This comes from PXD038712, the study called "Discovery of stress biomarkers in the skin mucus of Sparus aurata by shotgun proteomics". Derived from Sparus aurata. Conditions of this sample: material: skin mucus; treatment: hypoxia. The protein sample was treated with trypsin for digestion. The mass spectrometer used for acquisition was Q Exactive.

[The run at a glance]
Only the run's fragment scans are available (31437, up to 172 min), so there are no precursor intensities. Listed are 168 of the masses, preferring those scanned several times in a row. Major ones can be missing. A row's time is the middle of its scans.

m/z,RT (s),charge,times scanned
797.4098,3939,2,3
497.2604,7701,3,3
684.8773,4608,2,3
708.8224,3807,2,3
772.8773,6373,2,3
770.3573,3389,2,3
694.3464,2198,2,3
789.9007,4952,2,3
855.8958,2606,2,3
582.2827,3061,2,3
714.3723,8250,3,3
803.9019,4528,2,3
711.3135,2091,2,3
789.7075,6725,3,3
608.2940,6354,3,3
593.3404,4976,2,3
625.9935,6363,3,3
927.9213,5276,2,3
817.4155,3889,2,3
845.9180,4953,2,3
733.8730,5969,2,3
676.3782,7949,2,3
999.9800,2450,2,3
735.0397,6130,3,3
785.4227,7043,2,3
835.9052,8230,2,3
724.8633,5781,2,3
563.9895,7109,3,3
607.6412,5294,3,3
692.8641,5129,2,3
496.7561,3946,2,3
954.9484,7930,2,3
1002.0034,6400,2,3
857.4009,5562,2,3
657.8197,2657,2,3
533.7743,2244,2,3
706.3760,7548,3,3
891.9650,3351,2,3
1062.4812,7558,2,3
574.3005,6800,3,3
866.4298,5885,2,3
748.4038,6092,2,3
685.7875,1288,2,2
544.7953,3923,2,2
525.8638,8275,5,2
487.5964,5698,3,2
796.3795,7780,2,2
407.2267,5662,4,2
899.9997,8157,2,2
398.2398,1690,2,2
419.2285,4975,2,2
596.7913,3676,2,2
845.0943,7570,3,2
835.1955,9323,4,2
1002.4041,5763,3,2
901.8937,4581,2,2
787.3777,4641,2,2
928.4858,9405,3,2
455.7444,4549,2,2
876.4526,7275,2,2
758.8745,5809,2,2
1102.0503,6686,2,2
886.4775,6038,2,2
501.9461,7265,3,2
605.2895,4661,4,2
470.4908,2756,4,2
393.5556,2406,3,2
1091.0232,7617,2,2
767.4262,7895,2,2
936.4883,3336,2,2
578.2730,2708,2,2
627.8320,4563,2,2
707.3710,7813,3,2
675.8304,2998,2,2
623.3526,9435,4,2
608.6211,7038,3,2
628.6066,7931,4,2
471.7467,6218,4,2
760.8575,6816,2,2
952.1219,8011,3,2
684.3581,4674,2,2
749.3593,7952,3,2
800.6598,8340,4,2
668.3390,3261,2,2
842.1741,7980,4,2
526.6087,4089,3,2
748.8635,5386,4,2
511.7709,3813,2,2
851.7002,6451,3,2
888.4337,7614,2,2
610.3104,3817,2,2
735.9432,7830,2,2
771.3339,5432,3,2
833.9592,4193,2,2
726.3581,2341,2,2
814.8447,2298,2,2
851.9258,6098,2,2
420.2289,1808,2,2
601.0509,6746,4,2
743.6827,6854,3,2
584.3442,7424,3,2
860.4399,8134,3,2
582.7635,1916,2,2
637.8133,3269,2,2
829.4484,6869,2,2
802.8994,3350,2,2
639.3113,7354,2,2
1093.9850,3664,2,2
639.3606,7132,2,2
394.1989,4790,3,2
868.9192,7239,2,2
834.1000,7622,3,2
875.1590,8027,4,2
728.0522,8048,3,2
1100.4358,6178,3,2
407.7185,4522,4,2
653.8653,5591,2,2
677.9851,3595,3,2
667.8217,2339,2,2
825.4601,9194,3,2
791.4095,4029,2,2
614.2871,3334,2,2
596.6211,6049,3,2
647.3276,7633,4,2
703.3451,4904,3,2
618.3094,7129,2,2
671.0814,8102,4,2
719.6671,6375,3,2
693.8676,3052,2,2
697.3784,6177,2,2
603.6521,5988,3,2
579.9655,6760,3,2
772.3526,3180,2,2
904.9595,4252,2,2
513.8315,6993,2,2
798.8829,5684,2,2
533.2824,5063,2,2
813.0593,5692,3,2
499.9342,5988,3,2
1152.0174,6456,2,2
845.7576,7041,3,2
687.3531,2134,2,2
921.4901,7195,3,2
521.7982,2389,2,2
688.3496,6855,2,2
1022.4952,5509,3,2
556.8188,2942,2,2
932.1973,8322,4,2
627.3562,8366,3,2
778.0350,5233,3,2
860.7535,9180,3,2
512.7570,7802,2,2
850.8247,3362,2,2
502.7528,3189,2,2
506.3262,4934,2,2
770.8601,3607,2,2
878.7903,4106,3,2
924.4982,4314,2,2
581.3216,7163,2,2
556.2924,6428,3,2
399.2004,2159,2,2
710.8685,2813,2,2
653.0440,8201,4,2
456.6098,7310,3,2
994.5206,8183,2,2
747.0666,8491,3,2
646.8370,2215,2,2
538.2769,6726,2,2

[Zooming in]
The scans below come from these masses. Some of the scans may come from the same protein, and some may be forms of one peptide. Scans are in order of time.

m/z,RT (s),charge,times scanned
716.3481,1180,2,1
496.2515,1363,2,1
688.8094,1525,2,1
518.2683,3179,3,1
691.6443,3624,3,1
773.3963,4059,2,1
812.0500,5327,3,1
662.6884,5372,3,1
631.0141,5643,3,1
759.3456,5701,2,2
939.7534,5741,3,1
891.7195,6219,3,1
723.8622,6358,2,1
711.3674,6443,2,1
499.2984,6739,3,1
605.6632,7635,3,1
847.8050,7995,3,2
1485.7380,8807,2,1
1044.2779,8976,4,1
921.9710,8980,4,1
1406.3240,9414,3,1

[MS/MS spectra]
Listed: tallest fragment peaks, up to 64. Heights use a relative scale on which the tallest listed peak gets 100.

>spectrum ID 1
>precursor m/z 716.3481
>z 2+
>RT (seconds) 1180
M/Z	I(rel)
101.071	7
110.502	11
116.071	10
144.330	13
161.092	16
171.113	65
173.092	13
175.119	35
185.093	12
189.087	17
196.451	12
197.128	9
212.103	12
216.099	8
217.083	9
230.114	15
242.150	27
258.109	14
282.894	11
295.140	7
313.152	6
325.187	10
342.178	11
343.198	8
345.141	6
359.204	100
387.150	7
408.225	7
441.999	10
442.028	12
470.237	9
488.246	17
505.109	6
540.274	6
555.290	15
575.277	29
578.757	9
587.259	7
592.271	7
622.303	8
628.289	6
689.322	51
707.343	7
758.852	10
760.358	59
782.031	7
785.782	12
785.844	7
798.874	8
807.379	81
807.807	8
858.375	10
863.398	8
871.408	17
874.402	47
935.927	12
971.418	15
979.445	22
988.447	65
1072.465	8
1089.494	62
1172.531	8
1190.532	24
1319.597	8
Ions assigned: 175.119 y1+ +R, 359.204 y3+ +PS, 488.246 y4+ +E, 575.277 y5+ +S, 689.322 y6+ +N, 760.358 y7+ +A, 874.402 y8+ +N, 988.447 y9+ +N, 1089.494 y10+ +T, 1190.532 y11+ +T, 171.113 b2+ +LG, 242.150 b3+ +A, 343.198 b4+ +T, 342.178 y3-NH3+, 470.237 y4-H2O+, 971.418 y9-NH3+, 1072.465 y10-NH3+, 1172.531 y11-H2O+, 587.259 y11-NH3++, 325.187 b4-H2O+, 540.274 b6-H2O+, 707.343 p-H2O++, 173.092 internal-AT, 185.093 internal-PS, 189.087 internal-SE-CO, 212.103 internal-GAT-H2O, 216.099 internal-TN, 217.083 internal-SE, 230.114 internal-GAT
Candidate peptides:
#1 LGATTNNANSEPSR (prob. 99%)

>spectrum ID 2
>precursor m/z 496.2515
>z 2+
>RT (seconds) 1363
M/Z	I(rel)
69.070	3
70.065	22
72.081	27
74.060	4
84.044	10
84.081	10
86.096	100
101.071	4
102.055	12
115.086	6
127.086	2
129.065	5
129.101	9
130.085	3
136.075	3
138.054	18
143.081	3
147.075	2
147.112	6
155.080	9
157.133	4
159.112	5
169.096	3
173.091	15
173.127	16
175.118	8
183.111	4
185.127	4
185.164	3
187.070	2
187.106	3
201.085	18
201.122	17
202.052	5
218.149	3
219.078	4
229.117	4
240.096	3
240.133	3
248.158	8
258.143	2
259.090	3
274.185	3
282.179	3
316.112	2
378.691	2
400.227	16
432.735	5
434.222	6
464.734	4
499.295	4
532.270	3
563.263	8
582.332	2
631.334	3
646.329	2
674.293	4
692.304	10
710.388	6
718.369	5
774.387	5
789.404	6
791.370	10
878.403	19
Ions assigned: 147.112 y1+ +K, 248.158 y2+ +T, 434.222 y4+ +GE, 563.263 y5+ +E, 692.304 y6+ +E, 791.370 y7+ +V, 878.403 y8+ +S, 201.122 b2+ +IS, 129.101 y1-H2O+, 130.085 y1-NH3+, 674.293 y6-H2O+, 183.111 b2-H2O+, 282.179 b3-H2O+, 173.127 a2+, 159.112 internal-SV-CO, 169.096 internal-SV-H2O, 187.070 internal-EG, 187.106 internal-SV, 229.117 internal-VE, 259.090 internal-EE, 316.112 internal-EEG, 72.081 immonium V, 74.060 immonium T, 84.044 immonium E-H2O, 84.081 immonium K-NH3, 86.096 immonium L/I, 102.055 immonium E
Candidate peptides:
#1 ISVEEGETK (prob. 99%)
Another precursor seems to contribute: AM(+15.99)QM(+15.99)VPQR, 2+, precursor 496.74. Ions: 175.118 y1+, 219.078 b2+, 400.227 y3+, 499.295 y4+, 646.329 y5+, 774.387 y6+

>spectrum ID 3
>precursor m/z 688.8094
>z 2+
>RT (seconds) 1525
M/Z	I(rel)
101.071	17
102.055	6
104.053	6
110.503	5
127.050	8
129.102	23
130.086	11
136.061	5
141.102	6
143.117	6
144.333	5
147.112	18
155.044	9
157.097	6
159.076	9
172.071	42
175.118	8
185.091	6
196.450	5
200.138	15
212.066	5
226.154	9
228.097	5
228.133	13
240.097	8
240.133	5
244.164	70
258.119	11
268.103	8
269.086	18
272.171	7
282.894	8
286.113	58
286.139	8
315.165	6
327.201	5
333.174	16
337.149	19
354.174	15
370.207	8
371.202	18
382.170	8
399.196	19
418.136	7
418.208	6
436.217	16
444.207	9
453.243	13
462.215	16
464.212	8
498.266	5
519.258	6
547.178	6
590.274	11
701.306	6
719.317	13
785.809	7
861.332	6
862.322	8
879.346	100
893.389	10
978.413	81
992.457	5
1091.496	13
Ions assigned: 147.112 y1+ +K, 333.174 y3+ +GE, 462.215 y4+ +E, 590.274 y5+ +Q, 719.317 y6+ +E, 879.346 y7+ +C(+57.02), 978.413 y8+ +V, 1091.496 y9+ +L, 172.071 b2+ +GN, 286.113 b3+ +N, 399.196 b4+ +L, 498.266 b5+ +V, 129.102 y1-H2O+, 130.086 y1-NH3+, 315.165 y3-H2O+, 444.207 y4-H2O+, 701.306 y6-H2O+, 861.332 y7-H2O+, 862.322 y7-NH3+, 155.044 b2-NH3+, 268.103 b3-H2O+, 269.086 b3-NH3+, 382.170 b4-NH3+, 258.119 a3+, 371.202 a4+, 200.138 internal-NL-CO, 228.133 internal-NL, 327.201 internal-NLV, 418.136 internal-C(+57.02)EQ, 547.178 internal-C(+57.02)EQE, 101.071 immonium Q, 102.055 immonium E
Candidate peptides:
#1 GNNLVC(+57.02)EQEGEK (prob. 99%)

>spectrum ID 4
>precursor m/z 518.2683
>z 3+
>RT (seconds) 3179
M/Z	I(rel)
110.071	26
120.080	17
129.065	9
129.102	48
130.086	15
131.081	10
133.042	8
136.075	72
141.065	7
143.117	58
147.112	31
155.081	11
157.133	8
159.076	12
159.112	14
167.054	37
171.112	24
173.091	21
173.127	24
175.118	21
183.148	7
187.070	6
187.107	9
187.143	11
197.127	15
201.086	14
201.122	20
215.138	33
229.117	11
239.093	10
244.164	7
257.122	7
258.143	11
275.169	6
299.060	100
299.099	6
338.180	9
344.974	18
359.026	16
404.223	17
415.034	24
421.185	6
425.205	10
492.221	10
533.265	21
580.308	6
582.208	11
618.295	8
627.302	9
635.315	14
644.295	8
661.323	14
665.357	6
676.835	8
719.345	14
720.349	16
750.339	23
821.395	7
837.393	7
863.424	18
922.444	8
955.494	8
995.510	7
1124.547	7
Relative to scan 2, the neutral mass is about 561.29 Da heavier. Shared peaks include that scan's b2+. Shifted by that mass: scan 2's y4+ to 995.510 (y8+ here), y5+ to 1124.547 (y9+ here).
Ions assigned: 175.118 y1+ +R, 338.180 y2+ +Y, 580.308 y4+ +IE, 995.510 y8+, 1124.547 y9+ +E, 627.302 y10++ +E, 676.835 y11++ +V, 720.349 y12++ +S, 201.122 b2+ +IS, 618.295 y10-H2O++, 173.127 a2+, 136.075 immonium Y
Candidate peptides:
#1 ISVEEGETKIEYR (prob. 99%)

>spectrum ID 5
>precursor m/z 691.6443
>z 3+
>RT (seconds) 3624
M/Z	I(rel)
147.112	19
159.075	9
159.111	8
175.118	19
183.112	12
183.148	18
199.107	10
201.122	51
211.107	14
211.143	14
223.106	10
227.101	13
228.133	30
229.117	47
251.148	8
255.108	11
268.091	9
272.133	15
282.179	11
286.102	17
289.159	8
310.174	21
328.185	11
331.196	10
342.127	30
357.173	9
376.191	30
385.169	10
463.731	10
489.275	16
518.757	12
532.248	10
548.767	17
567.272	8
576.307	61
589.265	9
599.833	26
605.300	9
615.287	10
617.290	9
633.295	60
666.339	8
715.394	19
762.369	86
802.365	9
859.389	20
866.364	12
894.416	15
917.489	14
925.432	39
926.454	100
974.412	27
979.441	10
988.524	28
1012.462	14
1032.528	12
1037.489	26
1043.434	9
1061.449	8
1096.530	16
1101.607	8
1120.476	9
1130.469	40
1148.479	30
Ions assigned: 175.118 y1+ +R, 289.159 y2+ +N, 376.191 y3+ +S, 489.275 y4+ +L, 576.307 y5+ +S, 762.369 y7+ +AD, 925.432 y8+ +Y, 1012.462 y9+ +S, 979.441 y17++, 272.133 b2+ +DR, 532.248 b4+ +PY, 633.295 b5+ +T, 859.389 b7+ +PE, 974.412 b8+ +D, 1061.449 b9+ +S, 1148.479 b10+ +S, 255.108 b2-NH3+, 615.287 b5-H2O+, 1043.434 b9-H2O+, 1130.469 b10-H2O+, 605.300 a5+, 1120.476 a10+, 183.112 internal-SL-H2O, 199.107 internal-TP, 201.122 internal-SL, 227.101 internal-PE, 342.127 internal-PED
Candidate peptides:
#1 DRPYTPEDSSYADSLSNR (prob. 99%)
Another precursor seems to contribute: EVVQPYVQEYK, 2+, precursor 691.35. Ions: 147.112 y1+, 229.117 b2+, 310.174 y2+, 328.185 b3+, 567.272 y4+, 666.339 y5+, 926.454 y7+

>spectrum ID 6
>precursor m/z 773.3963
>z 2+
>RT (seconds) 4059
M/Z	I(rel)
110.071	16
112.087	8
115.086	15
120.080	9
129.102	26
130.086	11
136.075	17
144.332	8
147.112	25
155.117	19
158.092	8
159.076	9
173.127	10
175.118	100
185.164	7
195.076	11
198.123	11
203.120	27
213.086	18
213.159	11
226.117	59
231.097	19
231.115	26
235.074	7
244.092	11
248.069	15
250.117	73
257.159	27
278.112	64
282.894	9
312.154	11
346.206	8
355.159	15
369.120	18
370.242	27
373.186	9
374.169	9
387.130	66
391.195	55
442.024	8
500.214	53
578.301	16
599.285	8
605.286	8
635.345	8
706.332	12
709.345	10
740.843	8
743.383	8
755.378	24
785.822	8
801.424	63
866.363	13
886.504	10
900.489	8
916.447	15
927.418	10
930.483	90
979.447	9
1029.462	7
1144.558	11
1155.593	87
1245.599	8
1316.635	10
Ions assigned: 147.112 y1+ +K, 930.483 y9+, 1155.593 y11+ +PQ, 578.301 y11++, 278.112 b2+ +NY, 391.195 b3+ +L, 129.102 y1-H2O+, 130.086 y1-NH3+, 373.186 b3-H2O+, 374.169 b3-NH3+, 599.285 b5-NH3+, 250.117 a2+, 355.159 internal-QPE, 136.075 immonium Y
Candidate peptides:
#1 NYLPQPEQASSLAK (prob. 90%)

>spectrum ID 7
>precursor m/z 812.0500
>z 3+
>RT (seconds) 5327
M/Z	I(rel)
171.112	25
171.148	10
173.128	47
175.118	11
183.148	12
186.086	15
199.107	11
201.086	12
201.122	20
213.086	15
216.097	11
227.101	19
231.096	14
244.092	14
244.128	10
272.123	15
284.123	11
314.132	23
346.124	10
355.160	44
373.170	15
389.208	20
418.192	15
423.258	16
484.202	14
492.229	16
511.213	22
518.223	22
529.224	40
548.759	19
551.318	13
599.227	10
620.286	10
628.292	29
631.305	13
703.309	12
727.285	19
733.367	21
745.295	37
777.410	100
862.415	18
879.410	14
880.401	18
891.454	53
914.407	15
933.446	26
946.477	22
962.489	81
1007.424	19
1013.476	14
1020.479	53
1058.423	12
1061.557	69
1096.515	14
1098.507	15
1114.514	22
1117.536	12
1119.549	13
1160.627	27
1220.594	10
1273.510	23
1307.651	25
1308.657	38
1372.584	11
Ions assigned: 423.258 y3+ +YIK, 551.318 y4+ +Q, 777.410 y6+ +PE, 389.208 y6++, 891.454 y7+ +N, 962.489 y8+ +A, 1061.557 y9+ +V, 1160.627 y10+ +V, 272.123 b3+ +AAE, 373.170 b4+ +T, 745.295 b7+ +EDQ, 1058.423 b10+ +PTD, 1273.510 b12+ +SQ, 1372.584 b13+ +V, 355.160 b4-H2O+, 484.202 b5-H2O+, 599.227 b6-H2O+, 727.285 b7-H2O+, 244.128 a3+, 171.112 internal-VA, 186.086 internal-AN, 199.107 internal-PT, 201.086 internal-AE, 213.086 internal-ET-H2O, 216.097 internal-SQ, 227.101 internal-PE, 231.096 internal-ET, 244.092 internal-DQ, 314.132 internal-PTD, 346.124 internal-TED, 518.223 internal-PEQY, 529.224 internal-PTDSQ, 628.292 internal-PTDSQV, 631.305 internal-PEQYI
Candidate peptides:
#1 AAETEDQPTDSQVVANPEQYIK picked at isotope +1 (prob. 90%)

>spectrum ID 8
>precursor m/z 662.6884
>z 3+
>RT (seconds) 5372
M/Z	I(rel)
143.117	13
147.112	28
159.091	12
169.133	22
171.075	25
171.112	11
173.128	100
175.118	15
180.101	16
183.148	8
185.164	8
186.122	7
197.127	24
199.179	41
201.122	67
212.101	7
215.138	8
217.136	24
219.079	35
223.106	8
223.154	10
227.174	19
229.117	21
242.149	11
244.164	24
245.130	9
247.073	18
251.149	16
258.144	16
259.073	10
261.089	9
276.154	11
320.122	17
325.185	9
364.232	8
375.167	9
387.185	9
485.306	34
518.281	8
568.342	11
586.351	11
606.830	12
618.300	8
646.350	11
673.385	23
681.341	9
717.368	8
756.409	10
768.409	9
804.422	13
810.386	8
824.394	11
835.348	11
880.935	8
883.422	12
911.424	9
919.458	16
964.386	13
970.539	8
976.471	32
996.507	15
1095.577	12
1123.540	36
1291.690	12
Ions assigned: none
Candidate peptides: not identified

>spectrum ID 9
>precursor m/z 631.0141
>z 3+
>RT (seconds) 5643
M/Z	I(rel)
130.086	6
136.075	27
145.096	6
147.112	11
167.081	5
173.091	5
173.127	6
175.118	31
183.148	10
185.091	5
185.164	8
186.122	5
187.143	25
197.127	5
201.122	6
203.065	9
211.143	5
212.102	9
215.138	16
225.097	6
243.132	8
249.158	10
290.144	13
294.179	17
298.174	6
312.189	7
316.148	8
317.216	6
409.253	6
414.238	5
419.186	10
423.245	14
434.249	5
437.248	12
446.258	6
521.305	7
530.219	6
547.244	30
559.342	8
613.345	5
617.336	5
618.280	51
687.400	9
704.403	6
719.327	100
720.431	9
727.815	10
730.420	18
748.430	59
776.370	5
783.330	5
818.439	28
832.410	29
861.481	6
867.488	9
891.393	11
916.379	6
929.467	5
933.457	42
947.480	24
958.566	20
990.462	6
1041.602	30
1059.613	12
Ions assigned: 175.118 y1+ +R, 290.144 y2+ +D, 419.186 y3+ +E, 547.244 y4+ +Q, 618.280 y5+ +A, 719.327 y6+ +T, 832.410 y7+ +I, 933.457 y8+ +T, 437.248 b4+, 748.430 b7+ +PTL, 423.245 b8++ +P, 958.566 b9+ +I, 1059.613 b10+ +T, 530.219 y4-NH3+, 617.336 b6-H2O+, 730.420 b7-H2O+, 414.238 b8-H2O++, 1041.602 b10-H2O+, 521.305 b10-H2O++, 185.164 a2+, 409.253 a4+, 720.431 a7+, 145.096 internal-TA-CO, 173.091 internal-TA, 173.127 internal-LS-CO, 183.148 internal-LP-CO, 187.143 internal-TL-CO, 197.127 internal-TL-H2O, 201.122 internal-LS, 211.143 internal-LP, 215.138 internal-TL, 225.097 internal-SH, 294.179 internal-PTL-H2O, 312.189 internal-PTL
Candidate peptides:
#1 VLSHPTLPITITAQEDR (prob. 99%)
Another precursor seems to contribute: SDLEMQIEGLK, 2+, precursor 631.82. Ions: 147.112 y1+, 203.065 b2+, 316.148 b3+, 317.216 y3+, 446.258 y4+, 559.342 y5+, 687.400 y6+, 818.439 y7+, 947.480 y8+

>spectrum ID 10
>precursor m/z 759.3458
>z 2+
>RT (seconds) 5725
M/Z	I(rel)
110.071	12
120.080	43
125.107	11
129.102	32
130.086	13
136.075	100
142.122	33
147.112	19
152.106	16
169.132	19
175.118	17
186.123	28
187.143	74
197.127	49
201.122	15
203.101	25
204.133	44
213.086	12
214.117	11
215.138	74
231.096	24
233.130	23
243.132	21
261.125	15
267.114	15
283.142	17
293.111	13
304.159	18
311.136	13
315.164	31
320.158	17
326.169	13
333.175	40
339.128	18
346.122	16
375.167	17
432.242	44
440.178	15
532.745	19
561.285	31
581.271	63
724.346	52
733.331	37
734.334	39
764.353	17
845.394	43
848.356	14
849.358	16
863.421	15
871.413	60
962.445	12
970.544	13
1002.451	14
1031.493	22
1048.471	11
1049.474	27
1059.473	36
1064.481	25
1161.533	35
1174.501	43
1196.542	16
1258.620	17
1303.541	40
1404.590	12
Ions assigned: 147.112 y1+ +K, 204.133 y2+ +G, 333.175 y3+ +E, 432.242 y4+ +V, 561.285 y5+ +E, 724.346 y6+ +Y, 871.413 y7+ +F, 1002.451 y8+ +M, 1059.473 y9+ +G, 1174.501 y10+ +D, 1303.541 y11+ +E, 1404.590 y12+ +T, 215.138 b2+ +LT, 129.102 y1-H2O+, 130.086 y1-NH3+, 186.123 y2-H2O+, 315.164 y3-H2O+, 197.127 b2-H2O+, 326.169 b3-H2O+, 187.143 a2+, 203.101 internal-TE-CO, 213.086 internal-TE-H2O, 231.096 internal-TE, 283.142 internal-FY-CO, 293.111 internal-YE, 311.136 internal-FY, 346.122 internal-TED, 440.178 internal-FYE, 120.080 immonium F, 136.075 immonium Y
Candidate peptides:
#1 LTEDGMFYEVEGK (prob. 99%)

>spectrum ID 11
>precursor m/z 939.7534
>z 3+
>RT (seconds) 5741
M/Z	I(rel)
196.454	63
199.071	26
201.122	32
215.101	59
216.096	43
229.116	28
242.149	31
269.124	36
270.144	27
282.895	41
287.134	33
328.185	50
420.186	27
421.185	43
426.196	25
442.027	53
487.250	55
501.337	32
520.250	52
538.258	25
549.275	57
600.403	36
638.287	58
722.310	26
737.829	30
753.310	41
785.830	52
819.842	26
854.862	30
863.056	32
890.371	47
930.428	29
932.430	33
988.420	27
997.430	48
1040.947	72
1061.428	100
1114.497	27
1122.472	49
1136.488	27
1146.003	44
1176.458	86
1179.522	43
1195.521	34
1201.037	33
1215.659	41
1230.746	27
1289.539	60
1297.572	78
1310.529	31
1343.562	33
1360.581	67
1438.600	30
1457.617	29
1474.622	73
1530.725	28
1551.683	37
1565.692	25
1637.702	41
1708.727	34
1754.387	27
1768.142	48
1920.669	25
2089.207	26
Ions assigned: 638.287 y5+, 753.310 y6+ +D, 890.371 y7+ +H, 1061.428 y9+ +GN, 1176.458 y10+ +D, 1289.539 y11+ +I, 1360.581 y12+ +A, 1474.622 y13+ +N, 1637.702 y14+ +Y, 1708.727 y15+ +A, 854.862 y15++, 997.430 y18++ +N(+0.98)GI, 1040.947 y19++ +S, 1122.472 y20++ +Y, 287.134 b3+ +ASQ, 420.186 y3-NH3+, 1343.562 y12-NH3+, 988.420 y18-H2O++, 269.124 b3-H2O+, 242.149 internal-GIA
Candidate peptides:
#1 ASQSSLYSN(+0.98)GIAYNAIDGNHDSNFDR (prob. 95%)

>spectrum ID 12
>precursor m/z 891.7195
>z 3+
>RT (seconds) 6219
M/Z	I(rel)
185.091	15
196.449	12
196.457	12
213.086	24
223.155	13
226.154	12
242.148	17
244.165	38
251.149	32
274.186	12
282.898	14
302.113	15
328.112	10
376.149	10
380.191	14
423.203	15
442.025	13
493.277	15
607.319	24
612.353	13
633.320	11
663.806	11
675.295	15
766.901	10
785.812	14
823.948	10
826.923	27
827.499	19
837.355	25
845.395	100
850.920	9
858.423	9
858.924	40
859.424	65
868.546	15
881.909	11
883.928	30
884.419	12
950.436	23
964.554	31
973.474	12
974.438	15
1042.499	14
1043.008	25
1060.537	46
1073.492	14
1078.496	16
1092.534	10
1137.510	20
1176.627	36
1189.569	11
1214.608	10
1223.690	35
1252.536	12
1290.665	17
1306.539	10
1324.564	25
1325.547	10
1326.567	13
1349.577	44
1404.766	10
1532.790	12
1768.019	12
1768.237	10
Ions assigned: none
Candidate peptides: unknown

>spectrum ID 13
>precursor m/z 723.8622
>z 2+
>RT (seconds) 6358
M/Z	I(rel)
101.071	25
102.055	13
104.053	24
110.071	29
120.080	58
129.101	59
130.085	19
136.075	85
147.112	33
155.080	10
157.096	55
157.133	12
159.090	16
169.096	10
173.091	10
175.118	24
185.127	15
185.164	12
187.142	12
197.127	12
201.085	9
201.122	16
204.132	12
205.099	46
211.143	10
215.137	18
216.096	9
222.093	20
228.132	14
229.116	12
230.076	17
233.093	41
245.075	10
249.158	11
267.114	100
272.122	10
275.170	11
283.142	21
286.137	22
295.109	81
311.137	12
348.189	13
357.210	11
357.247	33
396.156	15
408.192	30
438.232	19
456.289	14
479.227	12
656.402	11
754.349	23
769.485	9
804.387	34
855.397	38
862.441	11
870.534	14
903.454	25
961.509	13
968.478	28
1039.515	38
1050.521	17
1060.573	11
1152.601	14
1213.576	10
Ions assigned: 147.112 y1+ +K, 204.132 y2+ +G, 275.170 y3+ +A, 438.232 y4+ +Y, 754.349 y7+ +GMQ, 855.397 y8+ +T, 968.478 y9+ +L, 1039.515 y10+ +A, 1152.601 y11+ +I, 295.109 b2+ +MY, 408.192 b3+ +I, 479.227 b4+ +A, 129.101 y1-H2O+, 130.085 y1-NH3+, 267.114 a2+, 348.189 internal-YIA, 101.071 immonium Q, 104.053 immonium M, 136.075 immonium Y
Candidate peptides:
#1 MYIALTGMQYAGK (prob. 99%)

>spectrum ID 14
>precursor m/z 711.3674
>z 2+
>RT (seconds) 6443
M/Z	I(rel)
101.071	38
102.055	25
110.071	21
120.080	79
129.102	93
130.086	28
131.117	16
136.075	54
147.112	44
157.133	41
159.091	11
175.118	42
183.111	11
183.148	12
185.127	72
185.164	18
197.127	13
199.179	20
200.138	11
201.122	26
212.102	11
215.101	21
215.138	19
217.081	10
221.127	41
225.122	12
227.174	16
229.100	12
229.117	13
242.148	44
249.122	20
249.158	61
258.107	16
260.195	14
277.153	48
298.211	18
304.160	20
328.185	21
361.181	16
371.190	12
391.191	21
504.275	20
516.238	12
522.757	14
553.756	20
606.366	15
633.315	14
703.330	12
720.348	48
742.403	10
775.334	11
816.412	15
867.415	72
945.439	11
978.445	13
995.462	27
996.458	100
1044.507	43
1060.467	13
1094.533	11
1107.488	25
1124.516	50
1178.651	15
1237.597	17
Ions assigned: 175.118 y1+ +R, 304.160 y2+ +E, 1124.516 y9+, 227.174 b2+ +LL, 298.211 b3+ +A, 553.756 y9-H2O++, 199.179 a2+, 101.071 immonium Q, 102.055 immonium E, 110.071 immonium H
Candidate peptides:
#1 LLAQEDLHTPER (prob. 80%)
#2 VDLVDENFTELK (prob. 5%)
#3 none of these (prob. 15%)

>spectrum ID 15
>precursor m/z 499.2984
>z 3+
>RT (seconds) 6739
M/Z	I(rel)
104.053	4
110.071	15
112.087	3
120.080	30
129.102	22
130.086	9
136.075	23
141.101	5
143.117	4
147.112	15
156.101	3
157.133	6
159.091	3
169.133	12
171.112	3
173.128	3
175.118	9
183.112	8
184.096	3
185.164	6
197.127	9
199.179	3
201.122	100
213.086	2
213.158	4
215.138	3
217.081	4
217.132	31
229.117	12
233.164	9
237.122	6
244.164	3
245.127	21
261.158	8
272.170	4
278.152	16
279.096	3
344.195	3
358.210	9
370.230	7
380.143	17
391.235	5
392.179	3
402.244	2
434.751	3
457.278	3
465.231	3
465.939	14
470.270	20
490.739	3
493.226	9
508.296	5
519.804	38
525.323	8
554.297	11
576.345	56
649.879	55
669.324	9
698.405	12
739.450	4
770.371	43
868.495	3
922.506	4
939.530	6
Ions assigned: none
Candidate peptides: no confident match

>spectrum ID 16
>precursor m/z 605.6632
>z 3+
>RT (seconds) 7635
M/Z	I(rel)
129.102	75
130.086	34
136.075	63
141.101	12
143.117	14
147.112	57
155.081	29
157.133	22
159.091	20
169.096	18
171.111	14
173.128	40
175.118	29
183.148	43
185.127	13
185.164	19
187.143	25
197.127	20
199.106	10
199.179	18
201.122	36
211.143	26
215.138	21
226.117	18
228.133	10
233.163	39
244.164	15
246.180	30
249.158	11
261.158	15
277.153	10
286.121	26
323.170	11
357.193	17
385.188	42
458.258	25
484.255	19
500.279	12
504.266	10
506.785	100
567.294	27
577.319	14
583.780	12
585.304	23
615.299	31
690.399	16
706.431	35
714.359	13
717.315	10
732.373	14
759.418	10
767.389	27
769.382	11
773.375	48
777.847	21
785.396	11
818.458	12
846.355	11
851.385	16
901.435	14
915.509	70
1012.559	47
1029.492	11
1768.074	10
Ions assigned: 147.112 y1+ +K, 246.180 y2+ +V, 577.319 y5+ +TTE, 690.399 y6+ +L, 818.458 y7+ +Q, 915.509 y8+ +P, 458.258 y8++, 1012.559 y9+ +P, 506.785 y9++, 155.081 b2+ +PG, 286.121 b3+ +M, 385.188 b4+ +V, 484.255 b5+ +V, 585.304 b6+ +T, 732.373 b7+ +F, 129.102 y1-H2O+, 130.086 y1-NH3+, 567.294 b6-H2O+, 714.359 b7-H2O+, 785.396 b8-H2O+, 357.193 a4+, 323.170 internal-PPQ
Candidate peptides:
#1 PGMVVTFAPPQLTTEVK (prob. 99%)

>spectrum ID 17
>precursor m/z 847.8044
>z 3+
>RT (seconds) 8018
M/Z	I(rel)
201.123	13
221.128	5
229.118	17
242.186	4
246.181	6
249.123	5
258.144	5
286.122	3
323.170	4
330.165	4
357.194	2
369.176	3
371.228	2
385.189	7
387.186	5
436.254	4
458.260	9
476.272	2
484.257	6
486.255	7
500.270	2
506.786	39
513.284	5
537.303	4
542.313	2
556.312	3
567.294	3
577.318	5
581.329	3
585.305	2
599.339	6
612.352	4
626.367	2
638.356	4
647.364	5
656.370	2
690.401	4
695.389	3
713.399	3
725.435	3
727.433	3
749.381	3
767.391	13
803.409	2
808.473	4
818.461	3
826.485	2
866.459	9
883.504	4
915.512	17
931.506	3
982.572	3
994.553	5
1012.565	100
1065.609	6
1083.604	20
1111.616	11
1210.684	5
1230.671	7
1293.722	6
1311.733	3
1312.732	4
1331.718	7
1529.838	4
Against scan 16, the neutral mass is about 726.42 Da heavier. Shared peaks include that scan's y2+, y5+, y6+, y7+, y8+ and y8++. Shifted by that mass: scan 16's b4+ to 1111.616 (b11+ here), b5+ to 1210.684 (b12+ here), b6+ to 1311.733 (b13+ here).
Ions assigned: 246.181 y2+ +VK, 476.272 y4+ +TE, 577.318 y5+ +T, 690.401 y6+ +L, 818.461 y7+ +Q, 915.512 y8+ +P, 458.260 y8++, 1083.604 y10+ +AP, 1230.671 y11+ +F, 1331.718 y12+ +T, 229.118 b2+ +VE, 330.165 b3+ +T, 387.186 b4+ +G, 486.255 b5+ +V, 599.339 b6+ +L, 727.433 b7+ +K, 1111.616 b11+, 556.312 b11++, 1210.684 b12+ +V, 1311.733 b13+ +T, 656.370 b13++, 1529.838 b15+ +FA, 369.176 b4-H2O+, 581.329 b6-H2O+, 1293.722 b13-H2O+, 647.364 b13-H2O++, 201.123 a2+, 221.128 internal-TF-CO, 242.186 internal-LK, 249.123 internal-TF, 258.144 internal-TGV, 286.122 internal-PGM, 323.170 internal-PPQ, 371.228 internal-TGVL, 385.189 internal-PGMV, 436.254 internal-PPQL, 484.257 internal-PGMVV, 537.303 internal-PPQLT, 585.305 internal-PGMVVT, 1312.732 b13+ iso1
Candidate peptides:
#1 VETGVLKPGMVVTFAPPQLTTEVK (prob. 99%)

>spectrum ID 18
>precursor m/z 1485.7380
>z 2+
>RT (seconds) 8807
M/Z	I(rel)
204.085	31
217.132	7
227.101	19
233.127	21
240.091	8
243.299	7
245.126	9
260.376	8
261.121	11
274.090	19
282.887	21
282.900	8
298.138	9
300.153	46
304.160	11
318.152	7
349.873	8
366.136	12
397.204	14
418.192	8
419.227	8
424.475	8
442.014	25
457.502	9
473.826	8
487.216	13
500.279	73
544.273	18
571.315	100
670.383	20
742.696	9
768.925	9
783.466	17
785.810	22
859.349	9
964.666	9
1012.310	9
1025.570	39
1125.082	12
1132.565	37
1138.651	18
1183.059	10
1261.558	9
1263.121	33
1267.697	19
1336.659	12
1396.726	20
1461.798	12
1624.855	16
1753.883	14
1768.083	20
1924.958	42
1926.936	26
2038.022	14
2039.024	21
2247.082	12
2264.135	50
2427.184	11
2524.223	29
Ions assigned: 304.160 y2+ +ER, 500.279 y4+ +PV, 571.315 y5+ +A, 670.383 y6+ +V, 783.466 y7+ +L, 1025.570 y9+ +NQ, 1138.651 y10+ +I, 1267.697 y11+ +E, 1396.726 y12+ +E, 1624.855 y14+ +EV, 1753.883 y15+ +E, 1924.958 y17+ +GN, 2038.022 y18+ +I, 2264.135 y20+ +PE, 1132.565 y20++, 2427.184 y21+ +Y, 2524.223 y22+ +P, 300.153 b3+ +AEV, 544.273 b5+ +FP, 2247.082 y20-NH3+, 217.132 internal-FP-CO, 227.101 internal-PE, 233.127 internal-PY-CO, 245.126 internal-FP, 261.121 internal-PY, 397.204 internal-PEIG, 487.216 internal-PYPE, 2039.024 y18+ iso1
Candidate peptides:
#1 AEVFPYPEIGNEEVEEINQLVAPVER (prob. 99%)

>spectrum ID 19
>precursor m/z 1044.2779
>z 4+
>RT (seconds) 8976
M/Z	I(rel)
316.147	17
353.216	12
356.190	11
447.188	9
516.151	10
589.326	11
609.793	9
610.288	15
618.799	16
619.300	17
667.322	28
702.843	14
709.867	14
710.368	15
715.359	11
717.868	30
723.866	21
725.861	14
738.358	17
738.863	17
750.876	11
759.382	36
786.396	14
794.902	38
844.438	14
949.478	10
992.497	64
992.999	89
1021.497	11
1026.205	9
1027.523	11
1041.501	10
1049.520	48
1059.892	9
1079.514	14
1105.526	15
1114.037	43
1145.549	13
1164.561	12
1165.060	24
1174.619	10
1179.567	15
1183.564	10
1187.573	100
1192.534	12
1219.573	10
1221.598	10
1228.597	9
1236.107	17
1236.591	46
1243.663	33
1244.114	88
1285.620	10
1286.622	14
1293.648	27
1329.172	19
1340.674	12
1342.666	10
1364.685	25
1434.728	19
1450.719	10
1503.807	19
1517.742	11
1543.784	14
Ions assigned: 992.497 y17++, 1049.520 y18++ +N, 1114.037 y19++ +E, 1187.573 y20++ +F, 1244.114 y21++ +I, 1293.648 y22++ +V, 1329.172 y23++ +A, 1364.685 y24++ +A, 1021.497 b10+, 1236.591 b12+ +TN, 618.799 b12++, 667.322 b13++ +P, 723.866 b14++ +L, 759.382 b15++ +A, 794.902 b16++ +A, 844.438 b17++ +V, 1105.526 b11-NH3+, 609.793 b12-H2O++, 610.288 b12-NH3++, 715.359 b14-NH3++, 750.876 b15-NH3++, 786.396 b16-NH3++, 353.216 internal-PLAA, 356.190 internal-LQN, 619.300 b12++ iso1, 992.999 y17++ iso1
Candidate peptides:
#1 IGNSLQDHGVTNPLAAVIFENPAVNSFTFTLQNRFEGR (prob. 90%)

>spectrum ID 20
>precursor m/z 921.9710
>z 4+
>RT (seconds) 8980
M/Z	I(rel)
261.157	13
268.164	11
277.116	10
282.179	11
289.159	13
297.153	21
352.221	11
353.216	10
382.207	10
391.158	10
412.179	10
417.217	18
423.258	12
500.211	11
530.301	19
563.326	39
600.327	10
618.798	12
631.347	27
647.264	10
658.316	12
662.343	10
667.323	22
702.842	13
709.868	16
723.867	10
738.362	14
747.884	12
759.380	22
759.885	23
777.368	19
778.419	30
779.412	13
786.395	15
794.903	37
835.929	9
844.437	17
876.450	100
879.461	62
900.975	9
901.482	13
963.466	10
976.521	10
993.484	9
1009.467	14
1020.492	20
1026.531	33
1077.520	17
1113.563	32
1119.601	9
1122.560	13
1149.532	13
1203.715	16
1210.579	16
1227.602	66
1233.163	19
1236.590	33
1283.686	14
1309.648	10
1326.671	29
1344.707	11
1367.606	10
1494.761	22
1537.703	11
Relative to scan 19, the neutral mass is about 489.23 Da lighter. Shared peaks include scan 19's b12+, b12++, b13++, b14++, b15++, b16++ and b17++. Moved by the same mass, divided by the ion's charge: scan 19's y17++ to 747.884 (y13++ here).
Ions assigned: 289.159 y2+ +NR, 417.217 y3+ +Q, 530.301 y4+ +L, 631.347 y5+ +T, 778.419 y6+ +F, 879.461 y7+ +T, 1026.531 y8+ +F, 1113.563 y9+ +S, 1227.602 y10+ +N, 1326.671 y11+ +V, 1494.761 y13+ +PA, 747.884 y13++, 1236.590 b12+, 618.798 b12++, 667.323 b13++ +P, 723.867 b14++ +L, 759.380 b15++ +A, 794.903 b16++ +A, 844.437 b17++ +V, 900.975 b18++ +I, 1210.579 y10-NH3+, 1309.648 y11-NH3+, 658.316 b13-H2O++, 786.395 b16-NH3++, 835.929 b17-NH3++, 261.157 internal-IF, 268.164 internal-PAV, 277.116 internal-FE, 282.179 internal-PLA, 353.216 internal-PLAA, 382.207 internal-NPAV, 391.158 internal-FEN, 412.179 internal-ENPA, 759.885 b15++ iso1, 901.482 b18++ iso1
Candidate peptides:
#1 IGNSLQDHGVTNPLAAVIFENPAVNSFTFTLQNR (prob. 99%)

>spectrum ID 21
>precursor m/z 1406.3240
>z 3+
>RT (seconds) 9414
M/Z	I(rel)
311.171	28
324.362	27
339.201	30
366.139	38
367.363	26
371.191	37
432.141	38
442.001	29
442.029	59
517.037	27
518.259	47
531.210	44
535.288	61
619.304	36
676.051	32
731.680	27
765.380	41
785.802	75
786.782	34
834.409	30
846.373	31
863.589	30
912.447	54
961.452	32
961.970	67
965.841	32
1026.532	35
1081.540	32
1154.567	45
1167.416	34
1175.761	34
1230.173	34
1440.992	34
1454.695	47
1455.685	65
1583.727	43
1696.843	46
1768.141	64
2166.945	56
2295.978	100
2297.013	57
Ions assigned: 535.288 y5+, 765.380 y7+ +TE, 912.447 y8+ +F, 1154.567 y10+ +EL, 1454.695 y13+ +GGW, 1583.727 y14+ +E, 1696.843 y15+ +L, 371.191 b3+ +(+42.01)-SLQ, 518.259 b4+ +F, 619.304 b5+ +T, 2166.945 b17+, 2295.978 b18+ +E, 339.201 internal-PQL
Candidate peptides:
#1 (+42.01)-SLQFTDEEFQEAWRELDEPQLEGGWELFTETMGVK (prob. 90%)

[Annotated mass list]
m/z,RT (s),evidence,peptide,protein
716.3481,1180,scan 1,LGATTNNANSEPSR,TRIP12
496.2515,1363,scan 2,ISVEEGETK,FBL
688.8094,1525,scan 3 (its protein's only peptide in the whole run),GNNLVC(+57.02)EQEGEK,rbp7a (rests on one peptide)
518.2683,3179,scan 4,ISVEEGETKIEYR,FBL
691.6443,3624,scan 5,DRPYTPEDSSYADSLSNR,Uncharacterized LOC115578787 (A0A671VS94)
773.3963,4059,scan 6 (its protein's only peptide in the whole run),NYLPQPEQASSLAK,RBM26 (rests on one peptide)
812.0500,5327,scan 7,AAETEDQPTDSQVVANPEQYIK picked at isotope +1,eif4e1c
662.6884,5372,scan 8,unlabelled,-
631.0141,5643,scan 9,VLSHPTLPITITAQEDR,strn
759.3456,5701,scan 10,LTEDGMFYEVEGK,TPT1
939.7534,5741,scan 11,ASQSSLYSN(+0.98)GIAYNAIDGNHDSNFDR,a variant or close relative of F-lectin (A0A190KRF1)
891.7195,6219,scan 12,unlabelled,-
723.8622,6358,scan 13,MYIALTGMQYAGK,ACAD9
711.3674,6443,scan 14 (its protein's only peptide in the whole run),LLAQEDLHTPER (uncertain),"tex47, if the peptide is right (rests on one peptide)"
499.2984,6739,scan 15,unlabelled,-
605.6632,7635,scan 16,PGMVVTFAPPQLTTEVK,Elongation factor 1-alpha (A0A671YVJ2)
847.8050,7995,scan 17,VETGVLKPGMVVTFAPPQLTTEVK,Elongation factor 1-alpha (A0A671YVJ2)
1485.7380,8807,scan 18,AEVFPYPEIGNEEVEEINQLVAPVER,ACAD9
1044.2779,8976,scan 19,IGNSLQDHGVTNPLAAVIFENPAVNSFTFTLQNRFEGR,F-lectin (A0A190KRF1)
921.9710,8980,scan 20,IGNSLQDHGVTNPLAAVIFENPAVNSFTFTLQNR,F-lectin (A0A190KRF1)
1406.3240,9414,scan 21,(+42.01)-SLQFTDEEFQEAWRELDEPQLEGGWELFTETMGVK,PCTP

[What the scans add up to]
- Scans 2 and 4: 2 peptides of rRNA 2'-O-methyltransferase fibrillarin (FBL, A0A671TUD9). These scans cover residues 119-131 of its 317 residues.
- Scans 11, 19 and 20: 3 peptides of F-lectin (A0A190KRF1) or of its close relatives.
- Scans 13 and 18: 2 peptides of Complex I assembly factor ACAD9, mitochondrial (ACAD9, A0A671WD65). These scans cover residues 62-87 and 444-456 of its 631 residues.
- Scans 16 and 17: 2 peptides of Elongation factor 1-alpha (LOC115578802, A0A671YVJ2). These scans cover residues 267-290 of its 462 residues.